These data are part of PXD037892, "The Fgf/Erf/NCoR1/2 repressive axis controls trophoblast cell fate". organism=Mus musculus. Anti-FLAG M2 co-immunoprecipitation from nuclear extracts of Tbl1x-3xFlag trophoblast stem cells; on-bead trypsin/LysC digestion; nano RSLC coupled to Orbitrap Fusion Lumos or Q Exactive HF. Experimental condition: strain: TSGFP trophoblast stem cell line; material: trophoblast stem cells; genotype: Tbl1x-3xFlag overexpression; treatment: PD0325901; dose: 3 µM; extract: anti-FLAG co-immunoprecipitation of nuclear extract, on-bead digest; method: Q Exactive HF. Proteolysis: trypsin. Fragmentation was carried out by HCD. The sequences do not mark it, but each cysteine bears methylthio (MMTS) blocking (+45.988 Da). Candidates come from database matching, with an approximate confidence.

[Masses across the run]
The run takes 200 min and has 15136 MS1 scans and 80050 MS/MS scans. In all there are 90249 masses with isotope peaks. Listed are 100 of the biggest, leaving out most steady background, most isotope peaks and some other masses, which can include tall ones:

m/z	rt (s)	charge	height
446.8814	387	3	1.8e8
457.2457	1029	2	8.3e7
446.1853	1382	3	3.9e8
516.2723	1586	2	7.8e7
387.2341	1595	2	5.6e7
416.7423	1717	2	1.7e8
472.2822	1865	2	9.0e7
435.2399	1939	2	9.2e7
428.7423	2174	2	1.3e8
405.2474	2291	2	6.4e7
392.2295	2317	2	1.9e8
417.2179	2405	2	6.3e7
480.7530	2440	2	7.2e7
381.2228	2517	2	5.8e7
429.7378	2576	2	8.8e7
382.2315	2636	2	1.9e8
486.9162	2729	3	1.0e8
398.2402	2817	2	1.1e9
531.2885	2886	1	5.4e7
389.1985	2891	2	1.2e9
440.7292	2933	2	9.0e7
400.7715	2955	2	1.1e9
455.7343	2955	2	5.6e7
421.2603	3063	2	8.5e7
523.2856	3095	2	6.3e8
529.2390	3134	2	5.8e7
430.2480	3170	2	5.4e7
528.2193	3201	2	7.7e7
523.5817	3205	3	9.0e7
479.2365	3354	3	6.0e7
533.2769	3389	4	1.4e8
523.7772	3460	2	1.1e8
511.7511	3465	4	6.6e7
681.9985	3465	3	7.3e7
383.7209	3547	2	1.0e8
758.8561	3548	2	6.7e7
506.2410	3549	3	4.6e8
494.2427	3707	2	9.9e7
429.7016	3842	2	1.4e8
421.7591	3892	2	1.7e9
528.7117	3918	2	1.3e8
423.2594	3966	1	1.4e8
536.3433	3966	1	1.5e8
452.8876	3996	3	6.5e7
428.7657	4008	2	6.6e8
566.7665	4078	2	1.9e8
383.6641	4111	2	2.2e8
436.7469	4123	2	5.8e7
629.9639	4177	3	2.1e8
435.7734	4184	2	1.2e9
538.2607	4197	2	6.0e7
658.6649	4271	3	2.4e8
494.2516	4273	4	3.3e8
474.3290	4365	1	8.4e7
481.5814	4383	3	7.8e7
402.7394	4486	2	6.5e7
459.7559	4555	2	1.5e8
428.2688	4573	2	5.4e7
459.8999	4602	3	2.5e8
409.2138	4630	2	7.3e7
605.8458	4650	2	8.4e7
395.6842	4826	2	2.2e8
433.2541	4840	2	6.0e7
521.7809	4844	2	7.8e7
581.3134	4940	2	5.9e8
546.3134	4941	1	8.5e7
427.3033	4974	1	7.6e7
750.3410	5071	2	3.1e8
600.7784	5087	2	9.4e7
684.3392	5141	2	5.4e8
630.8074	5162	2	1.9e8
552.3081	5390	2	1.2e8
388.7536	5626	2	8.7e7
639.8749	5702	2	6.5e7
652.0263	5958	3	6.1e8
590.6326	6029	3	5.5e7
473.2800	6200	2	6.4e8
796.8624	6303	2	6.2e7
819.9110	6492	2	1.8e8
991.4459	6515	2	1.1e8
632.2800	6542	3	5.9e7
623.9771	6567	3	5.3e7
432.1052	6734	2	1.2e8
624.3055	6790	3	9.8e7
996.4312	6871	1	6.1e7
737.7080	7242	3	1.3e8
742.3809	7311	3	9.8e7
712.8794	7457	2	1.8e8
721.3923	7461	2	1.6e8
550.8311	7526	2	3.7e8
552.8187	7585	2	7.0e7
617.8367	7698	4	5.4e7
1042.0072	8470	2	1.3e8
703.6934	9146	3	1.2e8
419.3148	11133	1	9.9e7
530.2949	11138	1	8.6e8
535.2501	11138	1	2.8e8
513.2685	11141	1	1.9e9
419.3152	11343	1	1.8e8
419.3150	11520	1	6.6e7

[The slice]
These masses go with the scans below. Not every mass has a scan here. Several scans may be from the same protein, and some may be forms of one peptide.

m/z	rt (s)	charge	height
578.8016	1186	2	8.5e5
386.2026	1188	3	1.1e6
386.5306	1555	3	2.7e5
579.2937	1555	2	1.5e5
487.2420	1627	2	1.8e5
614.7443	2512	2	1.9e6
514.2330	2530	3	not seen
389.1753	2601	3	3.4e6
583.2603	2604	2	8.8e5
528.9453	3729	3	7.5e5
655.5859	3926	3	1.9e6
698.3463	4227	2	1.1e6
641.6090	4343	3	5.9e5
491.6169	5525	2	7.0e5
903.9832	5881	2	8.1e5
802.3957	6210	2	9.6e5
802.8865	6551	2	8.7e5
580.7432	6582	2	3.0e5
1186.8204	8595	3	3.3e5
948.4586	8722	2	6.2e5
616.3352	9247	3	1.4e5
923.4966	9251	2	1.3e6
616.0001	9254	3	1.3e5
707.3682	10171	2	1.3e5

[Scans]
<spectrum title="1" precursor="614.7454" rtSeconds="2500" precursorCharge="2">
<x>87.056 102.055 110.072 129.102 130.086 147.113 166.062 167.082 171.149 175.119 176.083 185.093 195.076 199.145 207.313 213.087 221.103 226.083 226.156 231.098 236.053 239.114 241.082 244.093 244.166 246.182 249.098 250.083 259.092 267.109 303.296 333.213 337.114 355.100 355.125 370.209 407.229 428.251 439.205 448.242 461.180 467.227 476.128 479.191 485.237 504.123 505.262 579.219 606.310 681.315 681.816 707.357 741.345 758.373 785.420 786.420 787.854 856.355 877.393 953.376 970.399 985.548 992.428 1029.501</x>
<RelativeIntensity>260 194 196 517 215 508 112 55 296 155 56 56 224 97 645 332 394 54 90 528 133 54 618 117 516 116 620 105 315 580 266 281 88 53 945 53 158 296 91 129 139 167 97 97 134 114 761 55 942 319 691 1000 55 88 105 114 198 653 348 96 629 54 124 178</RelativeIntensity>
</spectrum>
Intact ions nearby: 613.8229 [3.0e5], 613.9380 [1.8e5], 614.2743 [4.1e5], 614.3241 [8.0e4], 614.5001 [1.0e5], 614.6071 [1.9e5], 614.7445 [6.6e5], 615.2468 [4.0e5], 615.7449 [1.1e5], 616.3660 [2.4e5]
Ions assigned:
mz,ion
87.056,imm. N
102.055,a1
129.102,y1-H2O
130.086,y1-NH3
147.113,y1
226.083,int(EN-H2O)
231.098,a2
241.082,b2-H2O
244.093,int(EN)
246.182,y2
259.092,b2
333.213,y3
355.125,b3-H2O
448.242,y4
504.123,b4-H2O
505.262,y5
606.310,y6
707.357,y7
856.355,y8
953.376,y9-NH3
970.399,y9
Possible sequences:
* EENCTTGDSVK - confident
From: Telomere-associated protein RIF1 (Rif1, Q6PR54)
Probably co-isolated: EHPDPGSKDPEEDYPK (3+, m/z 613.94): y2 244.166, b2 267.109, y3 407.229, b4 479.191, y7 877.393, y8 992.428

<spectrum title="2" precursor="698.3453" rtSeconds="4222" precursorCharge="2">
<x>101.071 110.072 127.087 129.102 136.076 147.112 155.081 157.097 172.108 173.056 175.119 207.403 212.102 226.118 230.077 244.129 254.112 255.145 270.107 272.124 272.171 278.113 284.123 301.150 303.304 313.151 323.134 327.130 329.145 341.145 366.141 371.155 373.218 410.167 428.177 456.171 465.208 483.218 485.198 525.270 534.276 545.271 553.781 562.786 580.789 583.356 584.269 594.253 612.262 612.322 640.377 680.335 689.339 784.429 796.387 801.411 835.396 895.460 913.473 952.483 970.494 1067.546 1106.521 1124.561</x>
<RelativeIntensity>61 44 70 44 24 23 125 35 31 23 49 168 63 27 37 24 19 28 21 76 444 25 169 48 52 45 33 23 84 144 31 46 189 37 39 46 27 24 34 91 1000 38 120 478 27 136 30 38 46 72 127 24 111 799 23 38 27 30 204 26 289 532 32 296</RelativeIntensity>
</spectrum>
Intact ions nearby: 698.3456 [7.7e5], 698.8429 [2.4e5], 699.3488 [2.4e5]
Ions assigned:
mz,ion
127.087,int(GP-CO)
129.102,int(VG-CO)
155.081,int(GP)
157.097,int(VG)
173.056,b2
175.119,y1
212.102,int(GPG)
244.129,a3
254.112,b3-H2O
255.145,y2-NH3
272.124,b3
272.171,y2
284.123,int(PGE)
301.150,a4
329.145,b4
341.145,int(GPGE)
371.155,int(PGES)
373.218,y3
428.177,int(PGESG)
465.208,b6-H2O
483.218,b6
485.198,int(PGESGG)
525.270,y11-H2O²⁺
534.276,y11²⁺
553.781,y12-H2O²⁺
562.786,y12²⁺
583.356,y5
584.269,a7
594.253,b7-H2O
612.262,b7
612.322,y13²⁺
640.377,y6
689.339,precursor-H2O²⁺
784.429,y8
895.460,y9-H2O
913.473,y9
952.483,y10-H2O
970.494,y10
1067.546,y11
1124.561,y12
Possible sequences:
* GDVGPGESGGPLTPR - confident
From: ETS domain-containing transcription factor ERF (Erf, P70459)

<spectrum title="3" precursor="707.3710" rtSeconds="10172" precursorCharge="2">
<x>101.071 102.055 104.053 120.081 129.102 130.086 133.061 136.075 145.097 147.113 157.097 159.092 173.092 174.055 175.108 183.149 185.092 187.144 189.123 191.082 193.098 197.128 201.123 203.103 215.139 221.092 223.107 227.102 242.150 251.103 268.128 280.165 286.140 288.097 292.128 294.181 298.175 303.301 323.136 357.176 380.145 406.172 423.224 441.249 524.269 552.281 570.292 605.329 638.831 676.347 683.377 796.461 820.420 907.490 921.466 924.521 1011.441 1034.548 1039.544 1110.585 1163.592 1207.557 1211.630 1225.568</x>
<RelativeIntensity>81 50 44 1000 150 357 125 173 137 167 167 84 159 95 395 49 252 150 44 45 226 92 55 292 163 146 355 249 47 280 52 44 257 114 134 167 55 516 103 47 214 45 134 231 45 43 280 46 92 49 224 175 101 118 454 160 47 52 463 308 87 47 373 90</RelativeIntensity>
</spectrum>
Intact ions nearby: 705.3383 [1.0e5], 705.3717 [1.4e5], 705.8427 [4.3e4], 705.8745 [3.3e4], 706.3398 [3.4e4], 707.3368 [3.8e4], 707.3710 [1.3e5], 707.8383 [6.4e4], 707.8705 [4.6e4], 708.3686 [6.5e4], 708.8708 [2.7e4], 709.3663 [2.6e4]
Ions assigned:
mz,ion
101.071,imm. Q
102.055,imm. E
120.081,imm. F
129.102,y1-H2O
130.086,y1-NH3
145.097,int(TA-CO)
147.113,y1
173.092,int(TA)
175.108,a2
185.092,b2-H2O
203.103,b2
242.150,int(QL)
286.140,b3-H2O
294.181,y2
357.176,b4-H2O
441.249,y3
552.281,y4-H2O
570.292,y4
683.377,y5
796.461,y6
907.490,y7-NH3
924.521,y7
1039.544,y8
1110.585,y9
1211.630,y10
Possible sequences:
* TTTADQLLEFFK - fairly confident
From: Isoform 2 of Splicing regulatory glutamine/lysine-rich protein 1 (Srek1, Q8BZX4-2) (or a close relative)

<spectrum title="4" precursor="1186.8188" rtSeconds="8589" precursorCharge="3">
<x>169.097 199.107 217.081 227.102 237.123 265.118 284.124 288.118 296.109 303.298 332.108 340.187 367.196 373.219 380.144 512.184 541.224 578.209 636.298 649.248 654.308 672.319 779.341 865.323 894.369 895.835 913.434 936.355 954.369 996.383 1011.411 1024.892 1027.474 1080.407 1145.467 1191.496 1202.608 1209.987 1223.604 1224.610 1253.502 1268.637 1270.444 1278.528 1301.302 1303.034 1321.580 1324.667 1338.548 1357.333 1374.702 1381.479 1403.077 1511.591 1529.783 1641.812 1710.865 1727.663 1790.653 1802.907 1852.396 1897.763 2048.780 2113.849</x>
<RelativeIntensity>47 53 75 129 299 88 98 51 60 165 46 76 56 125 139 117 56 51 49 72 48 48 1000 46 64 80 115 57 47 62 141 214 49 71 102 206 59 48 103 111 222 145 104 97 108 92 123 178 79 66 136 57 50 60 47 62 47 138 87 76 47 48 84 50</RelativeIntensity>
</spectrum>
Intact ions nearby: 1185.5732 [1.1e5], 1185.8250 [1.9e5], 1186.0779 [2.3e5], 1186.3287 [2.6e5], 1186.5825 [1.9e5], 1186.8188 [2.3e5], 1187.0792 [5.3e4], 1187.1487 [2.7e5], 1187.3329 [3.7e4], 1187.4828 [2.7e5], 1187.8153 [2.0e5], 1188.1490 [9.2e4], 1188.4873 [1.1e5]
Ions assigned:
mz,ion
169.097,int(PA)
217.081,int(DT)
237.123,a2
265.118,b2
288.118,int(TDA)
296.109,y2
332.108,int(DTD)
380.144,b3
512.184,y4
578.209,b5-H2O
649.248,b6-H2O
779.341,y7
865.323,b8-H2O
894.369,y8
936.355,b9-H2O
954.369,b9
996.383,y18²⁺
1024.892,y19²⁺
1080.407,y20-NH3²⁺
1145.467,y21²⁺
1191.496,y11
1209.987,y22²⁺
1253.502,y23²⁺
1278.528,y12
1303.034,y24²⁺
1338.548,y25²⁺
1403.077,y26²⁺
2048.780,y19
Possible sequences:
* TYDTDASEAVSEIQGPCSENHSPAEDPGLSECK - confident
From: Telomere-associated protein RIF1 (Rif1, Q6PR54)

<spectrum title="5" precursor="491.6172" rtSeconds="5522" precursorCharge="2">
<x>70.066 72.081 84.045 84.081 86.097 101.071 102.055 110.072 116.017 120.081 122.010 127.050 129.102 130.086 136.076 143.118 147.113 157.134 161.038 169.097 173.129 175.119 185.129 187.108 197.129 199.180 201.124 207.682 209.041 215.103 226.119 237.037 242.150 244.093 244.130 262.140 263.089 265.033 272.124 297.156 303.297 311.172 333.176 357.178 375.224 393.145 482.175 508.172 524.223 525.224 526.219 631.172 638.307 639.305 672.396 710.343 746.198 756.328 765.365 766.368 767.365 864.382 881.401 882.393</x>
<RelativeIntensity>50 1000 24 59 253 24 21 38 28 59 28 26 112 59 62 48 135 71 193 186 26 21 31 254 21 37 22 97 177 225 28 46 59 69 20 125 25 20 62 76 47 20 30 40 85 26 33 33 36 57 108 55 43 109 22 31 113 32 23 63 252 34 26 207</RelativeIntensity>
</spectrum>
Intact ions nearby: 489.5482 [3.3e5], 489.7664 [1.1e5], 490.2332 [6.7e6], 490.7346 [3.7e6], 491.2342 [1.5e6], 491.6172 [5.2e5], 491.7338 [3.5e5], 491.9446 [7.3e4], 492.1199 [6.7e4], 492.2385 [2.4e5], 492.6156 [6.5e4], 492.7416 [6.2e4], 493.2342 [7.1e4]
Ions assigned:
mz,ion
84.045,imm. E-H2O
84.081,imm. K-NH3
102.055,imm. E
129.102,y1-H2O
130.086,y1-NH3
147.113,y1
209.041,a2
237.037,b2
333.176,y3
482.175,y4
631.172,y5
746.198,y6
Possible sequences:
* SCDCCGEK - fairly confident
From: Telomere-associated protein RIF1 (Rif1, Q6PR54)
Probably co-isolated: VDGALCLDK (2+, m/z 490.23): b2 215.103, y2 262.140, b3 272.124, y3 375.224, y4 524.223, y7 765.365

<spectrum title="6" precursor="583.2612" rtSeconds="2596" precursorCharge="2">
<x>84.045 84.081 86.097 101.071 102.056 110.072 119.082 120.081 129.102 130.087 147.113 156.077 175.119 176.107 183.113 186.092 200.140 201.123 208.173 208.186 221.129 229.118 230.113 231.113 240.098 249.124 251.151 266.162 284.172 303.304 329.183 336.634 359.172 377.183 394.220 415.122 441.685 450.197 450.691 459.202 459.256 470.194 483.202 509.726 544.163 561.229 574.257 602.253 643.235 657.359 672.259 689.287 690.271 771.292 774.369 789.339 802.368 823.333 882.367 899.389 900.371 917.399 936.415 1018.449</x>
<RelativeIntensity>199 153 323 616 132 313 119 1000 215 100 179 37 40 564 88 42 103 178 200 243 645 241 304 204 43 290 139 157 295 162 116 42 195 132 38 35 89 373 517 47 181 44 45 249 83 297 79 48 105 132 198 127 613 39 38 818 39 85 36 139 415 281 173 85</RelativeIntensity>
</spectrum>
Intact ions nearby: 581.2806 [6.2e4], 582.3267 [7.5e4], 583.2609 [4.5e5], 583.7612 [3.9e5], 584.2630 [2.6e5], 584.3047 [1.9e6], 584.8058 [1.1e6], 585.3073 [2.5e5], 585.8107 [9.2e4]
Ions assigned:
mz,ion
84.045,imm. E-H2O
84.081,imm. K-NH3
101.071,imm. Q
102.056,imm. E
110.072,imm. H
120.081,imm. F
129.102,y1-H2O
130.087,y1-NH3
147.113,y1
201.123,int(VE-CO)
221.129,a2
229.118,int(VE)
230.113,int(TQ)
231.113,b2-H2O
249.124,b2
266.162,y2-H2O
284.172,y2
329.183,int(TQV)
336.634,y5-H2O²⁺
359.172,b3-H2O
377.183,b3
394.220,y3-H2O
415.122,int(CQH)
450.197,y7-H2O²⁺
450.691,y7-NH3²⁺
459.202,y7²⁺
509.726,y8²⁺
544.163,int(ECQH)
561.229,y4
574.257,precursor-H2O²⁺
672.259,y5-H2O
690.271,y5
789.339,y6
899.389,y7-H2O
900.371,y7-NH3
917.399,y7
1018.449,y8
Possible sequences:
* FTQVECQHK - confident
From: Telomere-associated protein RIF1 (Rif1, Q6PR54)

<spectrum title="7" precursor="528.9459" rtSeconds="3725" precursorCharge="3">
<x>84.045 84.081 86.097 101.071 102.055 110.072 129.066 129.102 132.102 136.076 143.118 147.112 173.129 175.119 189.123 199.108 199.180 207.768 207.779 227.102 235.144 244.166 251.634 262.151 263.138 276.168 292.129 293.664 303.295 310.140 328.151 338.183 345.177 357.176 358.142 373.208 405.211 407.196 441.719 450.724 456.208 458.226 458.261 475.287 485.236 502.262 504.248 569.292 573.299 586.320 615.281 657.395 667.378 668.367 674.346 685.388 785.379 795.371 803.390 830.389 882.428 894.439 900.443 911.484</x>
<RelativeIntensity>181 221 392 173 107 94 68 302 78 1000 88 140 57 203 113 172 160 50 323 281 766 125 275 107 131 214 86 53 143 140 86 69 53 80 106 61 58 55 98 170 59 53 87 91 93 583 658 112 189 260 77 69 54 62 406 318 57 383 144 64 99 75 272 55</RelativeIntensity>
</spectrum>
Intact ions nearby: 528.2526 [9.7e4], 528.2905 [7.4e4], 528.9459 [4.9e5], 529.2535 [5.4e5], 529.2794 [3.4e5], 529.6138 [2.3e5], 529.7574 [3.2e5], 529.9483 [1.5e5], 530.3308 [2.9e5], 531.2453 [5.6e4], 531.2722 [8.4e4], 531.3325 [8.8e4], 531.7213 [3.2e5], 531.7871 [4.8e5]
Ions assigned:
mz,ion
84.045,imm. E-H2O
84.081,imm. K-NH3
86.097,imm. L/I
101.071,imm. Q
102.055,imm. E
175.119,y1
251.634,y4²⁺
276.168,y2
293.664,b5²⁺
328.151,b3-NH3
345.177,b3
357.176,int(DLQ)
405.211,y3
441.719,y8-H2O²⁺
450.724,y8²⁺
458.226,int(TDLQ)
458.261,b4
485.236,y4-NH3
502.262,y4
569.292,b5-NH3
573.299,y5
586.320,b5
657.395,a6
667.378,b6-H2O
668.367,b6-NH3
674.346,y6
685.388,b6
785.379,y7-H2O
803.390,y7
882.428,y8-H2O
900.443,y8
911.484,b8
Possible sequences:
* KTDLQVPETAPETR - confident
From: Telomere-associated protein RIF1 (Rif1, Q6PR54)
Probably co-isolated: YVYQPMEK (2+, m/z 529.25): y1 147.112, b2 263.138, y3 407.196, y4 504.248, y6 795.371, y7 894.439

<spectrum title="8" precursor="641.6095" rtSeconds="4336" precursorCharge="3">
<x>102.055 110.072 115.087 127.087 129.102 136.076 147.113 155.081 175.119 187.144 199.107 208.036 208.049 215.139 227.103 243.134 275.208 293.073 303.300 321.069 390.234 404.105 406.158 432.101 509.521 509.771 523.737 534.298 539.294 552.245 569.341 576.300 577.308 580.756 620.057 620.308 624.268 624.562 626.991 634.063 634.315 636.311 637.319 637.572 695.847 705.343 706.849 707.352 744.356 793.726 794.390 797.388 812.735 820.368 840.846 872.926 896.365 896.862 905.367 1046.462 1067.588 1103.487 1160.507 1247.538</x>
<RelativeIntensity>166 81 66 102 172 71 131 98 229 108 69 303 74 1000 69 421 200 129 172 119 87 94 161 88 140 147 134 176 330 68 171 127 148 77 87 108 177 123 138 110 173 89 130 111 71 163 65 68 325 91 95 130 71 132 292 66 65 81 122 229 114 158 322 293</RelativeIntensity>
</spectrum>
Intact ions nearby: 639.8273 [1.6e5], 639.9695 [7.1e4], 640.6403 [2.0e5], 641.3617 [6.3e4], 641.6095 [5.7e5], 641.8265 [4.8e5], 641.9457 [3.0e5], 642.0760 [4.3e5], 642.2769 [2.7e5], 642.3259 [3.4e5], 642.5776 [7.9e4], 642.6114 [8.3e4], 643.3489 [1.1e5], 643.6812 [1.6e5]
Ions assigned:
mz,ion
102.055,imm. E
127.087,int(GP-CO)
129.102,y1-H2O
147.113,y1
155.081,int(GP)
199.107,int(PE-CO)
215.139,a2
227.103,int(PE)
243.134,b2
275.208,y2
321.069,int(GGGC)
390.234,y3
523.737,y9²⁺
552.245,y10²⁺
576.300,y5
580.756,y11²⁺
624.268,y12²⁺
705.343,y6
820.368,y7
840.846,y17²⁺
896.365,y18-H2O²⁺
896.862,y18-NH3²⁺
905.367,y18²⁺
1046.462,y9
1103.487,y10
1160.507,y11
1247.538,y12
Possible sequences:
* LEGGGCLSGGPEDEGEDKK - confident
From: ETS domain-containing transcription factor ERF (Erf, P70459)

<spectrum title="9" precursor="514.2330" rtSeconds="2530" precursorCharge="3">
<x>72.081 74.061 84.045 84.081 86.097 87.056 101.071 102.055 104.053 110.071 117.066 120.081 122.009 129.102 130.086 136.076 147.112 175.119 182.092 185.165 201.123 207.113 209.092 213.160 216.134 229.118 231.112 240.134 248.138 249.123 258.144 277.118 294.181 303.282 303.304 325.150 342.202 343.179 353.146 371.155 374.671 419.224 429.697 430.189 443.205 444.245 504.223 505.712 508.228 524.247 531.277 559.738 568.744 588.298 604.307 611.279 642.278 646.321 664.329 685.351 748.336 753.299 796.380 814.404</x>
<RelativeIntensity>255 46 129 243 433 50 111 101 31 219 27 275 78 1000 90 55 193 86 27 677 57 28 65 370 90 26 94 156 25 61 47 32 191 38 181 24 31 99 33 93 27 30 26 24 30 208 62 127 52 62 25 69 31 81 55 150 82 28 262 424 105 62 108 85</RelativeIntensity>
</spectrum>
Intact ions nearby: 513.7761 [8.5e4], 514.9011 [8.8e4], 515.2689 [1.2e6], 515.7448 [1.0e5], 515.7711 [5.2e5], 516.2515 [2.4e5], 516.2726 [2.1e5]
Ions assigned:
mz,ion
84.045,imm. E-H2O
84.081,imm. K-NH3
101.071,imm. Q
102.055,a1
104.053,imm. M
110.071,imm. H
120.081,imm. F
136.076,imm. Y
175.119,y1
240.134,b2-H2O
258.144,b2
374.671,y6²⁺
429.697,y7-H2O²⁺
430.189,y7-NH3²⁺
504.223,y8²⁺
508.228,precursor-H2O³⁺
524.247,y4
559.738,y9-H2O²⁺
568.744,y9²⁺
611.279,y5
642.278,y10²⁺
748.336,y6
Possible sequences:
* EKFEMQHSEGYR - confident
From: Nuclear distribution protein nudE homolog 1 (Nde1, Q9CZA6)

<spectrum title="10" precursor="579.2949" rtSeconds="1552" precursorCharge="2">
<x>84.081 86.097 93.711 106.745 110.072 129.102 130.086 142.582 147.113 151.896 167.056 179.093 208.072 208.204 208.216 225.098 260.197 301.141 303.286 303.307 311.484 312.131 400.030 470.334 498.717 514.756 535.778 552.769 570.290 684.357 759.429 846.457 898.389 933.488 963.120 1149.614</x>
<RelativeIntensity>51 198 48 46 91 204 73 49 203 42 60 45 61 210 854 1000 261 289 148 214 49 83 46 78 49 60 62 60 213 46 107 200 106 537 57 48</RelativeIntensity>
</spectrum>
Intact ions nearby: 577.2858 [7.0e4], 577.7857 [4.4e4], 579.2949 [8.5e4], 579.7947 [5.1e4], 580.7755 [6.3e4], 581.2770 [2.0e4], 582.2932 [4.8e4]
Ions assigned:
mz,ion
84.081,imm. K-NH3
86.097,imm. L/I
110.072,imm. H
129.102,y1-H2O
130.086,y1-NH3
147.113,y1
225.098,b2
260.197,y2
312.131,b3
470.334,y4
535.778,y10²⁺
570.290,precursor-H2O²⁺
759.429,y7
846.457,y8
898.389,b9
933.488,y9
Possible sequences:
* SHSSN(deam)SSPIIK - fairly confident
From: Telomere-associated protein RIF1 (Rif1, Q6PR54)

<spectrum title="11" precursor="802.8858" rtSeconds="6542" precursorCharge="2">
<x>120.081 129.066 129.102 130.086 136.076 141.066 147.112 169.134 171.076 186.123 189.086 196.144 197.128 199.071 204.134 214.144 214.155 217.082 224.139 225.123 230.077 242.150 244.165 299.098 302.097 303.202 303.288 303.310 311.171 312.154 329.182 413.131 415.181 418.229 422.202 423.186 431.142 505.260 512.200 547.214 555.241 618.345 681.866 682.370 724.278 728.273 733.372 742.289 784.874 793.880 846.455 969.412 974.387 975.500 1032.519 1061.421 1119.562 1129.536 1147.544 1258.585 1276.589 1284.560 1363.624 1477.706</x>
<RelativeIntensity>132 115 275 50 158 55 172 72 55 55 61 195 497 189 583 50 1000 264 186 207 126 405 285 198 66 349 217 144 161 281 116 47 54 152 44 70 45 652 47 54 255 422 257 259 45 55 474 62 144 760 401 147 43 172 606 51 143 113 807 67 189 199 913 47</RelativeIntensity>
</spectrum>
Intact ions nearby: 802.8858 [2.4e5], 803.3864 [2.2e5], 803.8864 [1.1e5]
Ions assigned:
mz,ion
129.102,y1-H2O
130.086,y1-NH3
147.112,y1
186.123,y2-H2O
189.086,int(SE-CO)
199.071,int(SE-H2O)
204.134,y2
214.155,a2
217.082,int(SE)
224.139,b2-H2O
225.123,b2-NH3
242.150,b2
302.097,int(EN(deam)G)
303.202,y3
311.171,b3-H2O
312.154,b3-NH3
329.182,b3
415.181,int(N(deam)GEL)
418.229,y4
431.142,int(EN(deam)GE)
505.260,y5
555.241,b5-H2O
618.345,y6
733.372,y7
742.289,b7-NH3
793.880,precursor-H2O²⁺
846.455,y8
969.412,b9-H2O
975.500,y9
1032.519,y10
1129.536,y11-H2O
1147.544,y11
1258.585,y12-H2O
1276.589,y12
1284.560,b12-H2O
1363.624,y13
Possible sequences:
* QLSEN(deam)GELDISDVGK - confident
From: Telomere-associated protein RIF1 (Rif1, Q6PR54)

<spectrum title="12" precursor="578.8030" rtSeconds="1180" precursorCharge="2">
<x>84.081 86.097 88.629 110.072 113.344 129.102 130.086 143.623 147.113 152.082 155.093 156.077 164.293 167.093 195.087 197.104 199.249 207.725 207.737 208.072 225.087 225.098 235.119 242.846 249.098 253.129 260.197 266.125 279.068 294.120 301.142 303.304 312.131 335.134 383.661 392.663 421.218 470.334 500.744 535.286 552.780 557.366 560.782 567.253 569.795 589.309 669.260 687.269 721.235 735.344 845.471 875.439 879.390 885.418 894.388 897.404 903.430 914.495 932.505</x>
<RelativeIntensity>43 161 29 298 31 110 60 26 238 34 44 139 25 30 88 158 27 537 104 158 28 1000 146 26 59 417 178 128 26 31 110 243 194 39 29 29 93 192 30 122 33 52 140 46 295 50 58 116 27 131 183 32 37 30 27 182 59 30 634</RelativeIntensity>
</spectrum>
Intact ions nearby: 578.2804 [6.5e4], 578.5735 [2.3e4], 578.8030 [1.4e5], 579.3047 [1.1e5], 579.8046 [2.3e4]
Relative to scan 10, this peptide measures about 0.98 Da lighter. Shared peaks include scan 10's b2, b3, y1, y2 and y4. Shifted by that mass, divided by the ion's charge: scan 10's b9 to 897.404, y8 to 845.471, y9 to 932.505, y10²⁺ to 535.286.
Ions assigned:
mz,ion
84.081,imm. K-NH3
86.097,imm. L/I
110.072,imm. H
129.102,y1-H2O
130.086,y1-NH3
147.113,y1
197.104,a2
225.098,b2
260.197,y2
294.120,b3-H2O
312.131,b3
335.134,b7-H2O²⁺
383.661,b8-H2O²⁺
392.663,b8²⁺
470.334,y4
535.286,y10²⁺
557.366,y5
569.795,precursor-H2O²⁺
669.260,b7-H2O
687.269,b7
845.471,y8
879.390,b9-H2O
897.404,b9
914.495,y9-H2O
932.505,y9
Possible sequences:
* SHSSNSSPIIK - confident
From: Telomere-associated protein RIF1 (Rif1, Q6PR54)

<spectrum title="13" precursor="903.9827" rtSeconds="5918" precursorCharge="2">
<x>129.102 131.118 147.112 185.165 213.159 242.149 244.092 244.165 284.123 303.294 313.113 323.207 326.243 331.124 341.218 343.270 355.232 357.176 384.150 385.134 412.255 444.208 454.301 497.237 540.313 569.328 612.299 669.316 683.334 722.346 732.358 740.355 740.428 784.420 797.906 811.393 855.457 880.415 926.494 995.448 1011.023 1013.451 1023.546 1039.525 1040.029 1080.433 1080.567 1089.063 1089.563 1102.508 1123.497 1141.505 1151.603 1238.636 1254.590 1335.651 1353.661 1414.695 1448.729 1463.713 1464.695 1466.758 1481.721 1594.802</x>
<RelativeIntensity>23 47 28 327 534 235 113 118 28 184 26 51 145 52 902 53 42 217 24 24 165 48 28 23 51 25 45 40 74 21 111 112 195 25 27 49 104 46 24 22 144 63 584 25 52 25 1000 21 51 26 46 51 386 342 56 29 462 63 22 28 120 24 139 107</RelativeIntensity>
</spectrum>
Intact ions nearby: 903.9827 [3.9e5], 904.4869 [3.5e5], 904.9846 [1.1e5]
Ions assigned:
mz,ion
129.102,y1-H2O
147.112,y1
185.165,a2
213.159,b2
242.149,int(LQ)
244.092,int(QD)
244.165,y2
284.123,int(PAD)
313.113,int(QDS-H2O)
323.207,y3-H2O
326.243,b3
331.124,int(QDS)
341.218,y3
355.232,int(ILQ)
357.176,int(LQD)
412.255,y4
444.208,int(LQDS)
454.301,b4
540.313,y5
569.328,b5
612.299,int(PADSLQ)
732.358,y15-H2O²⁺
740.428,y7
784.420,b8
797.906,y16²⁺
855.457,y8
926.494,y9
1023.546,y10
1080.567,y11
1151.603,y12
1238.636,y13
1335.651,y14-H2O
1353.661,y14
1448.729,b15-H2O
1463.713,y15-H2O
1464.695,y15-NH3
1466.758,b15
1481.721,y15
1594.802,y16
Possible sequences:
* VILQDSAGPADSLQAPPK - confident
From: Telomere-associated protein RIF1 (Rif1, Q6PR54)

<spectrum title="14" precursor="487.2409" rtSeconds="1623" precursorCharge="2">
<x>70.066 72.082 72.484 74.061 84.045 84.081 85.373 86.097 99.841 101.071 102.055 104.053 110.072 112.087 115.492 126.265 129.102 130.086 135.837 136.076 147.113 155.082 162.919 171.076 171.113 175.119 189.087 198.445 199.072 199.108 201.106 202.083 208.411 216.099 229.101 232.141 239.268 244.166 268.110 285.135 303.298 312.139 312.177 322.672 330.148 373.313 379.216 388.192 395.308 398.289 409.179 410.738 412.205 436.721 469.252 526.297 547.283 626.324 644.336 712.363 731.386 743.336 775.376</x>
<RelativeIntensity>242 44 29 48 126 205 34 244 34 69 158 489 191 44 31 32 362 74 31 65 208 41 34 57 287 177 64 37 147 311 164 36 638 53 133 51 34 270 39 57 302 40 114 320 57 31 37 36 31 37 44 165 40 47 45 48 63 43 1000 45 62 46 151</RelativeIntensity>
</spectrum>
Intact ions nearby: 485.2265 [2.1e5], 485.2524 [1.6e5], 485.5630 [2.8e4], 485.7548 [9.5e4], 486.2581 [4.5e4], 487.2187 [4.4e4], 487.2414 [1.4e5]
Ions assigned:
mz,ion
70.066,imm. P
74.061,a1
84.045,imm. Q-NH3
84.081,imm. K-NH3
101.071,imm. Q
104.053,imm. M
129.102,y1-H2O
130.086,y1-NH3
147.113,y1
155.082,int(PG)
171.113,a2
199.108,b2
201.106,int(PM-CO)
202.083,int(GSG)
229.101,int(PM)
312.139,b3-H2O
322.672,y7²⁺
330.148,b3
388.192,y8²⁺
436.721,y9²⁺
547.283,y6
626.324,y7-H2O
644.336,y7
775.376,y8
Possible sequences:
* TPMPGSGQAK - confident
From: Nuclear distribution protein nudE homolog 1 (Nde1, Q9CZA6)

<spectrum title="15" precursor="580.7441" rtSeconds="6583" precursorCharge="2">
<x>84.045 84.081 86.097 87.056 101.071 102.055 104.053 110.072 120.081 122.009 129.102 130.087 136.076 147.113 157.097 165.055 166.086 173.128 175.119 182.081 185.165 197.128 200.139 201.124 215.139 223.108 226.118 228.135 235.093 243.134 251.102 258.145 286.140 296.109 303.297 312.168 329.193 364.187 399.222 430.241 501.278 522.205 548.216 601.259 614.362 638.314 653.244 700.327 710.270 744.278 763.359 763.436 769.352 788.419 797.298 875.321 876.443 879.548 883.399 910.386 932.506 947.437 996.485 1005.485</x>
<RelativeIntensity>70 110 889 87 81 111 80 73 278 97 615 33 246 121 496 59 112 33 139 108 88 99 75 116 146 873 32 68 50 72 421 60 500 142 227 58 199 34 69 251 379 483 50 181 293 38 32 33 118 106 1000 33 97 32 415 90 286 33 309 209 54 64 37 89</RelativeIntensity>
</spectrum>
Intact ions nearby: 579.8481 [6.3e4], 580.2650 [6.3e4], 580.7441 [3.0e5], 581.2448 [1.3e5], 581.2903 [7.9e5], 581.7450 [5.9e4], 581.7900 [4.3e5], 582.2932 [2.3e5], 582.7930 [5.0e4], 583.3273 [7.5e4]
Ions assigned:
mz,ion
84.045,imm. E-H2O
84.081,imm. K-NH3
86.097,imm. L/I
102.055,imm. E
104.053,imm. M
129.102,y1-H2O
130.087,y1-NH3
136.076,imm. Y
147.113,y1
223.108,a2
251.102,b2
258.145,int(LSG)
296.109,y2
364.187,b3
522.205,y4
653.244,y5
710.270,y6
797.298,y7
910.386,y8
Possible sequences:
* SYLSGMPECK - confident
From: AP-2 complex subunit mu (Ap2m1, P84091)
Probably co-isolated: GVEICIATPGR (2+, m/z 581.29): b2 157.097, y1 175.119, b3 286.140, y3 329.193, b4 399.222, y4 430.241, y5 501.278, b5 548.216, y6 614.362, y7 763.359, y8 876.443, y9 1005.485

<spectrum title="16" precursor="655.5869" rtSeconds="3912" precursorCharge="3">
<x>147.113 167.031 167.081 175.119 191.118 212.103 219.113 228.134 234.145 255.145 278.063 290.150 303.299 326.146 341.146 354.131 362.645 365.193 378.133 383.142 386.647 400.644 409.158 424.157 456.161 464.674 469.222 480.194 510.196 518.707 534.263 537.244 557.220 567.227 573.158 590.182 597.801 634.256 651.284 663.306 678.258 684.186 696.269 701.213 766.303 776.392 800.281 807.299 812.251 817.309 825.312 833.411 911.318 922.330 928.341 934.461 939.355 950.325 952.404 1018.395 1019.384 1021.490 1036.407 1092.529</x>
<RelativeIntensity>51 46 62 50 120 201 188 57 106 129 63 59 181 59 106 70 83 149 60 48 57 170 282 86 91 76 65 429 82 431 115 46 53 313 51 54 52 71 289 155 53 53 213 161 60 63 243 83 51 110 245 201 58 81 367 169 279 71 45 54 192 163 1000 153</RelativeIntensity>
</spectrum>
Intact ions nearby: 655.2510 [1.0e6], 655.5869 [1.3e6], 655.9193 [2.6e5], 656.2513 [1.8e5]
Ions assigned:
mz,ion
147.113,y1
212.103,int(PN)
228.134,b2
234.145,y2
278.063,int(CQ)
326.146,b6²⁺
341.146,int(PNE)
365.193,b3
383.142,y3
400.644,b7²⁺
424.157,int(HN(deam)GN)
456.161,b8-NH3²⁺
464.674,b8²⁺
480.194,y4
510.196,y9-NH3²⁺
518.707,y9²⁺
537.244,b5
557.220,int(PNEES)
567.227,y5
634.256,b6-NH3
651.284,b6
678.258,y6-H2O
696.269,y6
800.281,b7
807.299,y7-H2O
825.312,y7
911.318,b8-NH3
922.330,y8-NH3
928.341,b8
939.355,y8
1018.395,y9-H2O
1019.384,y9-NH3
1036.407,y9
Possible sequences:
* VQHN(deam)GNCQPNEESPCSK isolated at M+1 - fairly confident
From: Isoform 2 of Splicing regulatory glutamine/lysine-rich protein 1 (Srek1, Q8BZX4-2) (or a close relative)

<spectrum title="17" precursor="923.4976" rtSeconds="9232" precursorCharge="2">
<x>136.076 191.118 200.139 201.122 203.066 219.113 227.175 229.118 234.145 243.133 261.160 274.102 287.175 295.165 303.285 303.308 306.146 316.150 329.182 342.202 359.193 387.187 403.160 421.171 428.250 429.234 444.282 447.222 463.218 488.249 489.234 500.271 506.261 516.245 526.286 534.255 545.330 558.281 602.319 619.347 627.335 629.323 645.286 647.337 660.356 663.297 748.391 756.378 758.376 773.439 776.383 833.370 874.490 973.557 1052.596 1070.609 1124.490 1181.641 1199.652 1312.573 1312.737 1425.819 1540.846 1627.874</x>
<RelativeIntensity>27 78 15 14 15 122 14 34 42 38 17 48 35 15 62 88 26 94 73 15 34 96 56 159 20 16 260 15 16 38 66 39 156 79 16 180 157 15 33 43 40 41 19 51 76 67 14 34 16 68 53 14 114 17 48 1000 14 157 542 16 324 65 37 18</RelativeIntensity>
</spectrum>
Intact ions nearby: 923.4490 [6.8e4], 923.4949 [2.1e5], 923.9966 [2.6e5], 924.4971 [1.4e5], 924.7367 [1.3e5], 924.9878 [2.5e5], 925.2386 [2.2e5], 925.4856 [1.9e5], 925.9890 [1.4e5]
Ions assigned:
mz,ion
191.118,a2
201.122,int(VT)
203.066,int(SD)
219.113,b2
227.175,int(LI)
229.118,int(DL)
234.145,y2
243.133,int(IE)
274.102,int(ASD)
306.146,b3
316.150,int(SDL)
342.202,int(DLI)
387.187,int(ASDL)
403.160,b4-H2O
421.171,b4
429.234,y8-NH3²⁺
444.282,y4
506.261,a5
516.245,b5-H2O
526.286,int(PVTLD)
534.255,b5
545.330,y5
619.347,a6
627.335,int(PVTLDT)
629.323,b6-H2O
647.337,b6
660.356,y6
748.391,a7
758.376,b7-H2O
773.439,y7
776.383,b7
874.490,y8
973.557,y9
1052.596,y10-H2O
1070.609,y10
1181.641,y11-H2O
1199.652,y11
1312.737,y12
1425.819,y13
1540.846,y14
1627.874,y15
Possible sequences:
* FASDLIEPVTLDTPLSK - confident
From: Telomere-associated protein RIF1 (Rif1, Q6PR54)

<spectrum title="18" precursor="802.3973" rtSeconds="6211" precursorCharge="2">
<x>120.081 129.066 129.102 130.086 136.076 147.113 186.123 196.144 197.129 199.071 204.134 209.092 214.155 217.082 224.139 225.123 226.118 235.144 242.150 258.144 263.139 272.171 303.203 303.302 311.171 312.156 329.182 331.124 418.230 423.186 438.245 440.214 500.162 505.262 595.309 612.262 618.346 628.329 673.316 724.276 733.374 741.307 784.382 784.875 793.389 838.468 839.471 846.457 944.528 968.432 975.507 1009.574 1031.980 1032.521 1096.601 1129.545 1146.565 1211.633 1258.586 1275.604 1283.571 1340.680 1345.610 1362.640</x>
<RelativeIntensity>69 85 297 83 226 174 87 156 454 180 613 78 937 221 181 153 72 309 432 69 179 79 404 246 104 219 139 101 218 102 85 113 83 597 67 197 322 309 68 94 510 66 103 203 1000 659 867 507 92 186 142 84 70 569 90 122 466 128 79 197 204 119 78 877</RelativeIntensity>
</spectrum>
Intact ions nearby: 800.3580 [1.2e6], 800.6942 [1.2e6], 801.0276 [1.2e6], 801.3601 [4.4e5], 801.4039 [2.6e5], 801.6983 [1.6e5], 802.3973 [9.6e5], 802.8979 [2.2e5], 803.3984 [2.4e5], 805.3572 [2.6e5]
Against scan 11, this peptide measures about 0.98 Da lighter. Recurring here: scan 11's y3, y4, y5, y6, y7, y8, y9 and y10. Moved by the same mass: scan 11's y11 to 1146.565, y12 to 1275.604, y13 to 1362.640.
Ions assigned:
mz,ion
129.102,y1-H2O
130.086,y1-NH3
147.113,y1
186.123,y2-H2O
199.071,int(SE-H2O)
204.134,y2
214.155,a2
217.082,int(SE)
224.139,b2-H2O
225.123,b2-NH3
242.150,b2
303.203,y3
311.171,b3-H2O
312.156,b3-NH3
329.182,b3
331.124,int(SEN)
418.230,y4
440.214,b4-H2O
505.262,y5
612.262,b6-NH3
618.346,y6
673.316,y13-NH3²⁺
733.374,y7
741.307,b7-NH3
793.389,precursor-H2O²⁺
846.457,y8
968.432,b9-H2O
975.507,y9
1032.521,y10
1129.545,y11-NH3
1146.565,y11
1258.586,y12-NH3
1275.604,y12
1283.571,b12-H2O
1345.610,y13-NH3
1362.640,y13
Possible sequences:
* QLSENGELDISDVGK - confident
From: Telomere-associated protein RIF1 (Rif1, Q6PR54)

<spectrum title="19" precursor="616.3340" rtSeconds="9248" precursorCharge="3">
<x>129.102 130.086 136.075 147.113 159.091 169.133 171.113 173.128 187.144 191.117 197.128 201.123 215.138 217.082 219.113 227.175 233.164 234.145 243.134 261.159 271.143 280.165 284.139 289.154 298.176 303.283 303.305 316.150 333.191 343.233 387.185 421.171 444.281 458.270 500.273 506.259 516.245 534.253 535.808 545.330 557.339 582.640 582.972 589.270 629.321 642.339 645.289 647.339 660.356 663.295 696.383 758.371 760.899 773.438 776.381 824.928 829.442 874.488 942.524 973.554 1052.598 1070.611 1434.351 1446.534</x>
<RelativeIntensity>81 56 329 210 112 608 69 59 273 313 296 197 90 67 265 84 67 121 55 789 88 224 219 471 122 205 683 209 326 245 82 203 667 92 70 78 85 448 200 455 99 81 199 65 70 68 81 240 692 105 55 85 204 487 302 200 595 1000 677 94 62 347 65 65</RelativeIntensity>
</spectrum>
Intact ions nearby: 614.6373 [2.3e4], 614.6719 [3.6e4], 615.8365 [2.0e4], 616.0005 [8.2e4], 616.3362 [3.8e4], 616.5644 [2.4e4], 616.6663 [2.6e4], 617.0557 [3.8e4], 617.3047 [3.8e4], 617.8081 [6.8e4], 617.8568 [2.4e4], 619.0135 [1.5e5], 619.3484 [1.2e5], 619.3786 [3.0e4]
Ions assigned:
mz,ion
129.102,y1-H2O
130.086,y1-NH3
147.113,y1
169.133,int(PV-CO)
173.128,int(VT-CO)
187.144,int(TL-CO)
191.117,a2
197.128,int(PV)
201.123,int(VT)
215.138,int(TL)
217.082,int(DT)
219.113,b2
227.175,int(LI)
234.145,y2
243.134,int(IE)
280.165,int(PVT-H2O)
298.176,int(PVT)
316.150,int(SDL)
387.185,int(ASDL)
421.171,b4
444.281,y4
506.259,a5
516.245,b5-H2O
534.253,b5
535.808,y10²⁺
545.330,y5
642.339,y6-H2O
647.339,b6
660.356,y6
758.371,b7-H2O
773.438,y7
776.381,b7
874.488,y8
973.554,y9
1052.598,y10-H2O
1070.611,y10
Possible sequences:
* FASDLIEPVTLDTPLSK isolated at M+1 - confident
From: Telomere-associated protein RIF1 (Rif1, Q6PR54)

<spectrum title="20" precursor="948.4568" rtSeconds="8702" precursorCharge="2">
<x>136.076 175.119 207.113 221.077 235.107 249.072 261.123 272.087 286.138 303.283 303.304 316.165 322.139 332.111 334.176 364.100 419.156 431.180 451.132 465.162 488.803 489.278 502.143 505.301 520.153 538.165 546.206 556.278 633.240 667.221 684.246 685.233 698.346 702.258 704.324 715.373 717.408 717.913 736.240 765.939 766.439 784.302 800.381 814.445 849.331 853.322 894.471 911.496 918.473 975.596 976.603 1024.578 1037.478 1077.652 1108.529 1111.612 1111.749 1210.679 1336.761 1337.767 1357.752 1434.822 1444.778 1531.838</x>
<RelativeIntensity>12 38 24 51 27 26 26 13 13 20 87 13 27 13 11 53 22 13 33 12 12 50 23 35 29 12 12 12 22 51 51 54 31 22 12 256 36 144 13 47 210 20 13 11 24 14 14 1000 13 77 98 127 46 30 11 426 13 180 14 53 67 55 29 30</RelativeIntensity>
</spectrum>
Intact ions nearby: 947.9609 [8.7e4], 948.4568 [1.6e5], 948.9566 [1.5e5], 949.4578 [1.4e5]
Ions assigned:
mz,ion
175.119,y1
207.113,int(SF-CO)
221.077,a2
235.107,int(SF)
249.072,b2
316.165,int(SFV-H2O)
322.139,int(SSF)
334.176,int(SFV)
364.100,b3
451.132,b4
489.278,y4
520.153,b5-H2O
538.165,b5
667.221,b6-H2O
685.233,b6
698.346,y6-NH3
715.373,y6
784.302,b7
814.445,y7
853.322,b8-H2O
894.471,y8-NH3
911.496,y8
1024.578,y9
1111.612,y10
1210.679,y11
1357.752,y12
1444.778,y13
Possible sequences:
* CVDSSFVSLPVPESNLR isolated at M+1 - confident
From: Telomere-associated protein RIF1 (Rif1, Q6PR54)

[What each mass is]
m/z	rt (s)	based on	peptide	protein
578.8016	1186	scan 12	SHSSNSSPIIK	Rif1
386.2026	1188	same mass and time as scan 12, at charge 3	SHSSNSSPIIK	Rif1
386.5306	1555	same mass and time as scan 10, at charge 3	SHSSN(deam)SSPIIK	Rif1
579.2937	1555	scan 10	SHSSN(deam)SSPIIK	Rif1
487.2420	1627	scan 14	TPMPGSGQAK	Nde1
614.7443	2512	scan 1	EENCTTGDSVK	Rif1
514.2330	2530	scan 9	EKFEMQHSEGYR	Nde1
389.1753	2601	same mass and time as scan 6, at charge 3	FTQVECQHK	Rif1
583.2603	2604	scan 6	FTQVECQHK	Rif1
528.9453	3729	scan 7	KTDLQVPETAPETR	Rif1
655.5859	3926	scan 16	VQHN(deam)GNCQPNEESPCSK isolated at M+1	Srek1 (or a close relative)
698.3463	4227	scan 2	GDVGPGESGGPLTPR	Erf
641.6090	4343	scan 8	LEGGGCLSGGPEDEGEDKK	Erf
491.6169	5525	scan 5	SCDCCGEK	Rif1
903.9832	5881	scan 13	VILQDSAGPADSLQAPPK	Rif1
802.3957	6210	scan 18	QLSENGELDISDVGK	Rif1
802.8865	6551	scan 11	QLSEN(deam)GELDISDVGK	Rif1
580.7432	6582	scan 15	SYLSGMPECK	Ap2m1
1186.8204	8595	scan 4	TYDTDASEAVSEIQGPCSENHSPAEDPGLSECK	Rif1
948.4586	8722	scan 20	CVDSSFVSLPVPESNLR isolated at M+1	Rif1
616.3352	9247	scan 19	FASDLIEPVTLDTPLSK isolated at M+1	Rif1
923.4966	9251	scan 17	FASDLIEPVTLDTPLSK	Rif1
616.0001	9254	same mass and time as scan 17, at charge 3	FASDLIEPVTLDTPLSK	Rif1
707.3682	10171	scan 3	TTTADQLLEFFK	Srek1 (or a close relative)

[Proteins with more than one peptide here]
- Scans 1, 4, 5, 6, 7, 10, 11, 12, 13, 17, 18, 19 and 20: 10 peptides of Telomere-associated protein RIF1 (Rif1, Q6PR54). These scans cover residues 1614-1631, 1641-1657, 1687-1695, 1705-1712, 1738-1751, 1776-1786, 1807-1839, 1845-1859, 2176-2186 and 2347-2363 of its 2419 residues.
- Scans 2 and 8: 2 peptides of ETS domain-containing transcription factor ERF (Erf, P70459). These scans cover residues 496-514 and 517-531 of its 551 residues.
- Scans 3 and 16: 2 peptides of Isoform 2 of Splicing regulatory glutamine/lysine-rich protein 1 (Srek1, Q8BZX4-2). These scans cover residues 196-207 and 590-606 of its 610 residues. Each could also come from a close relative.
- Scans 9 and 14: 2 peptides of Nuclear distribution protein nudE homolog 1 (Nde1, Q9CZA6). These scans cover residues 80-91 and 191-200 of its 344 residues.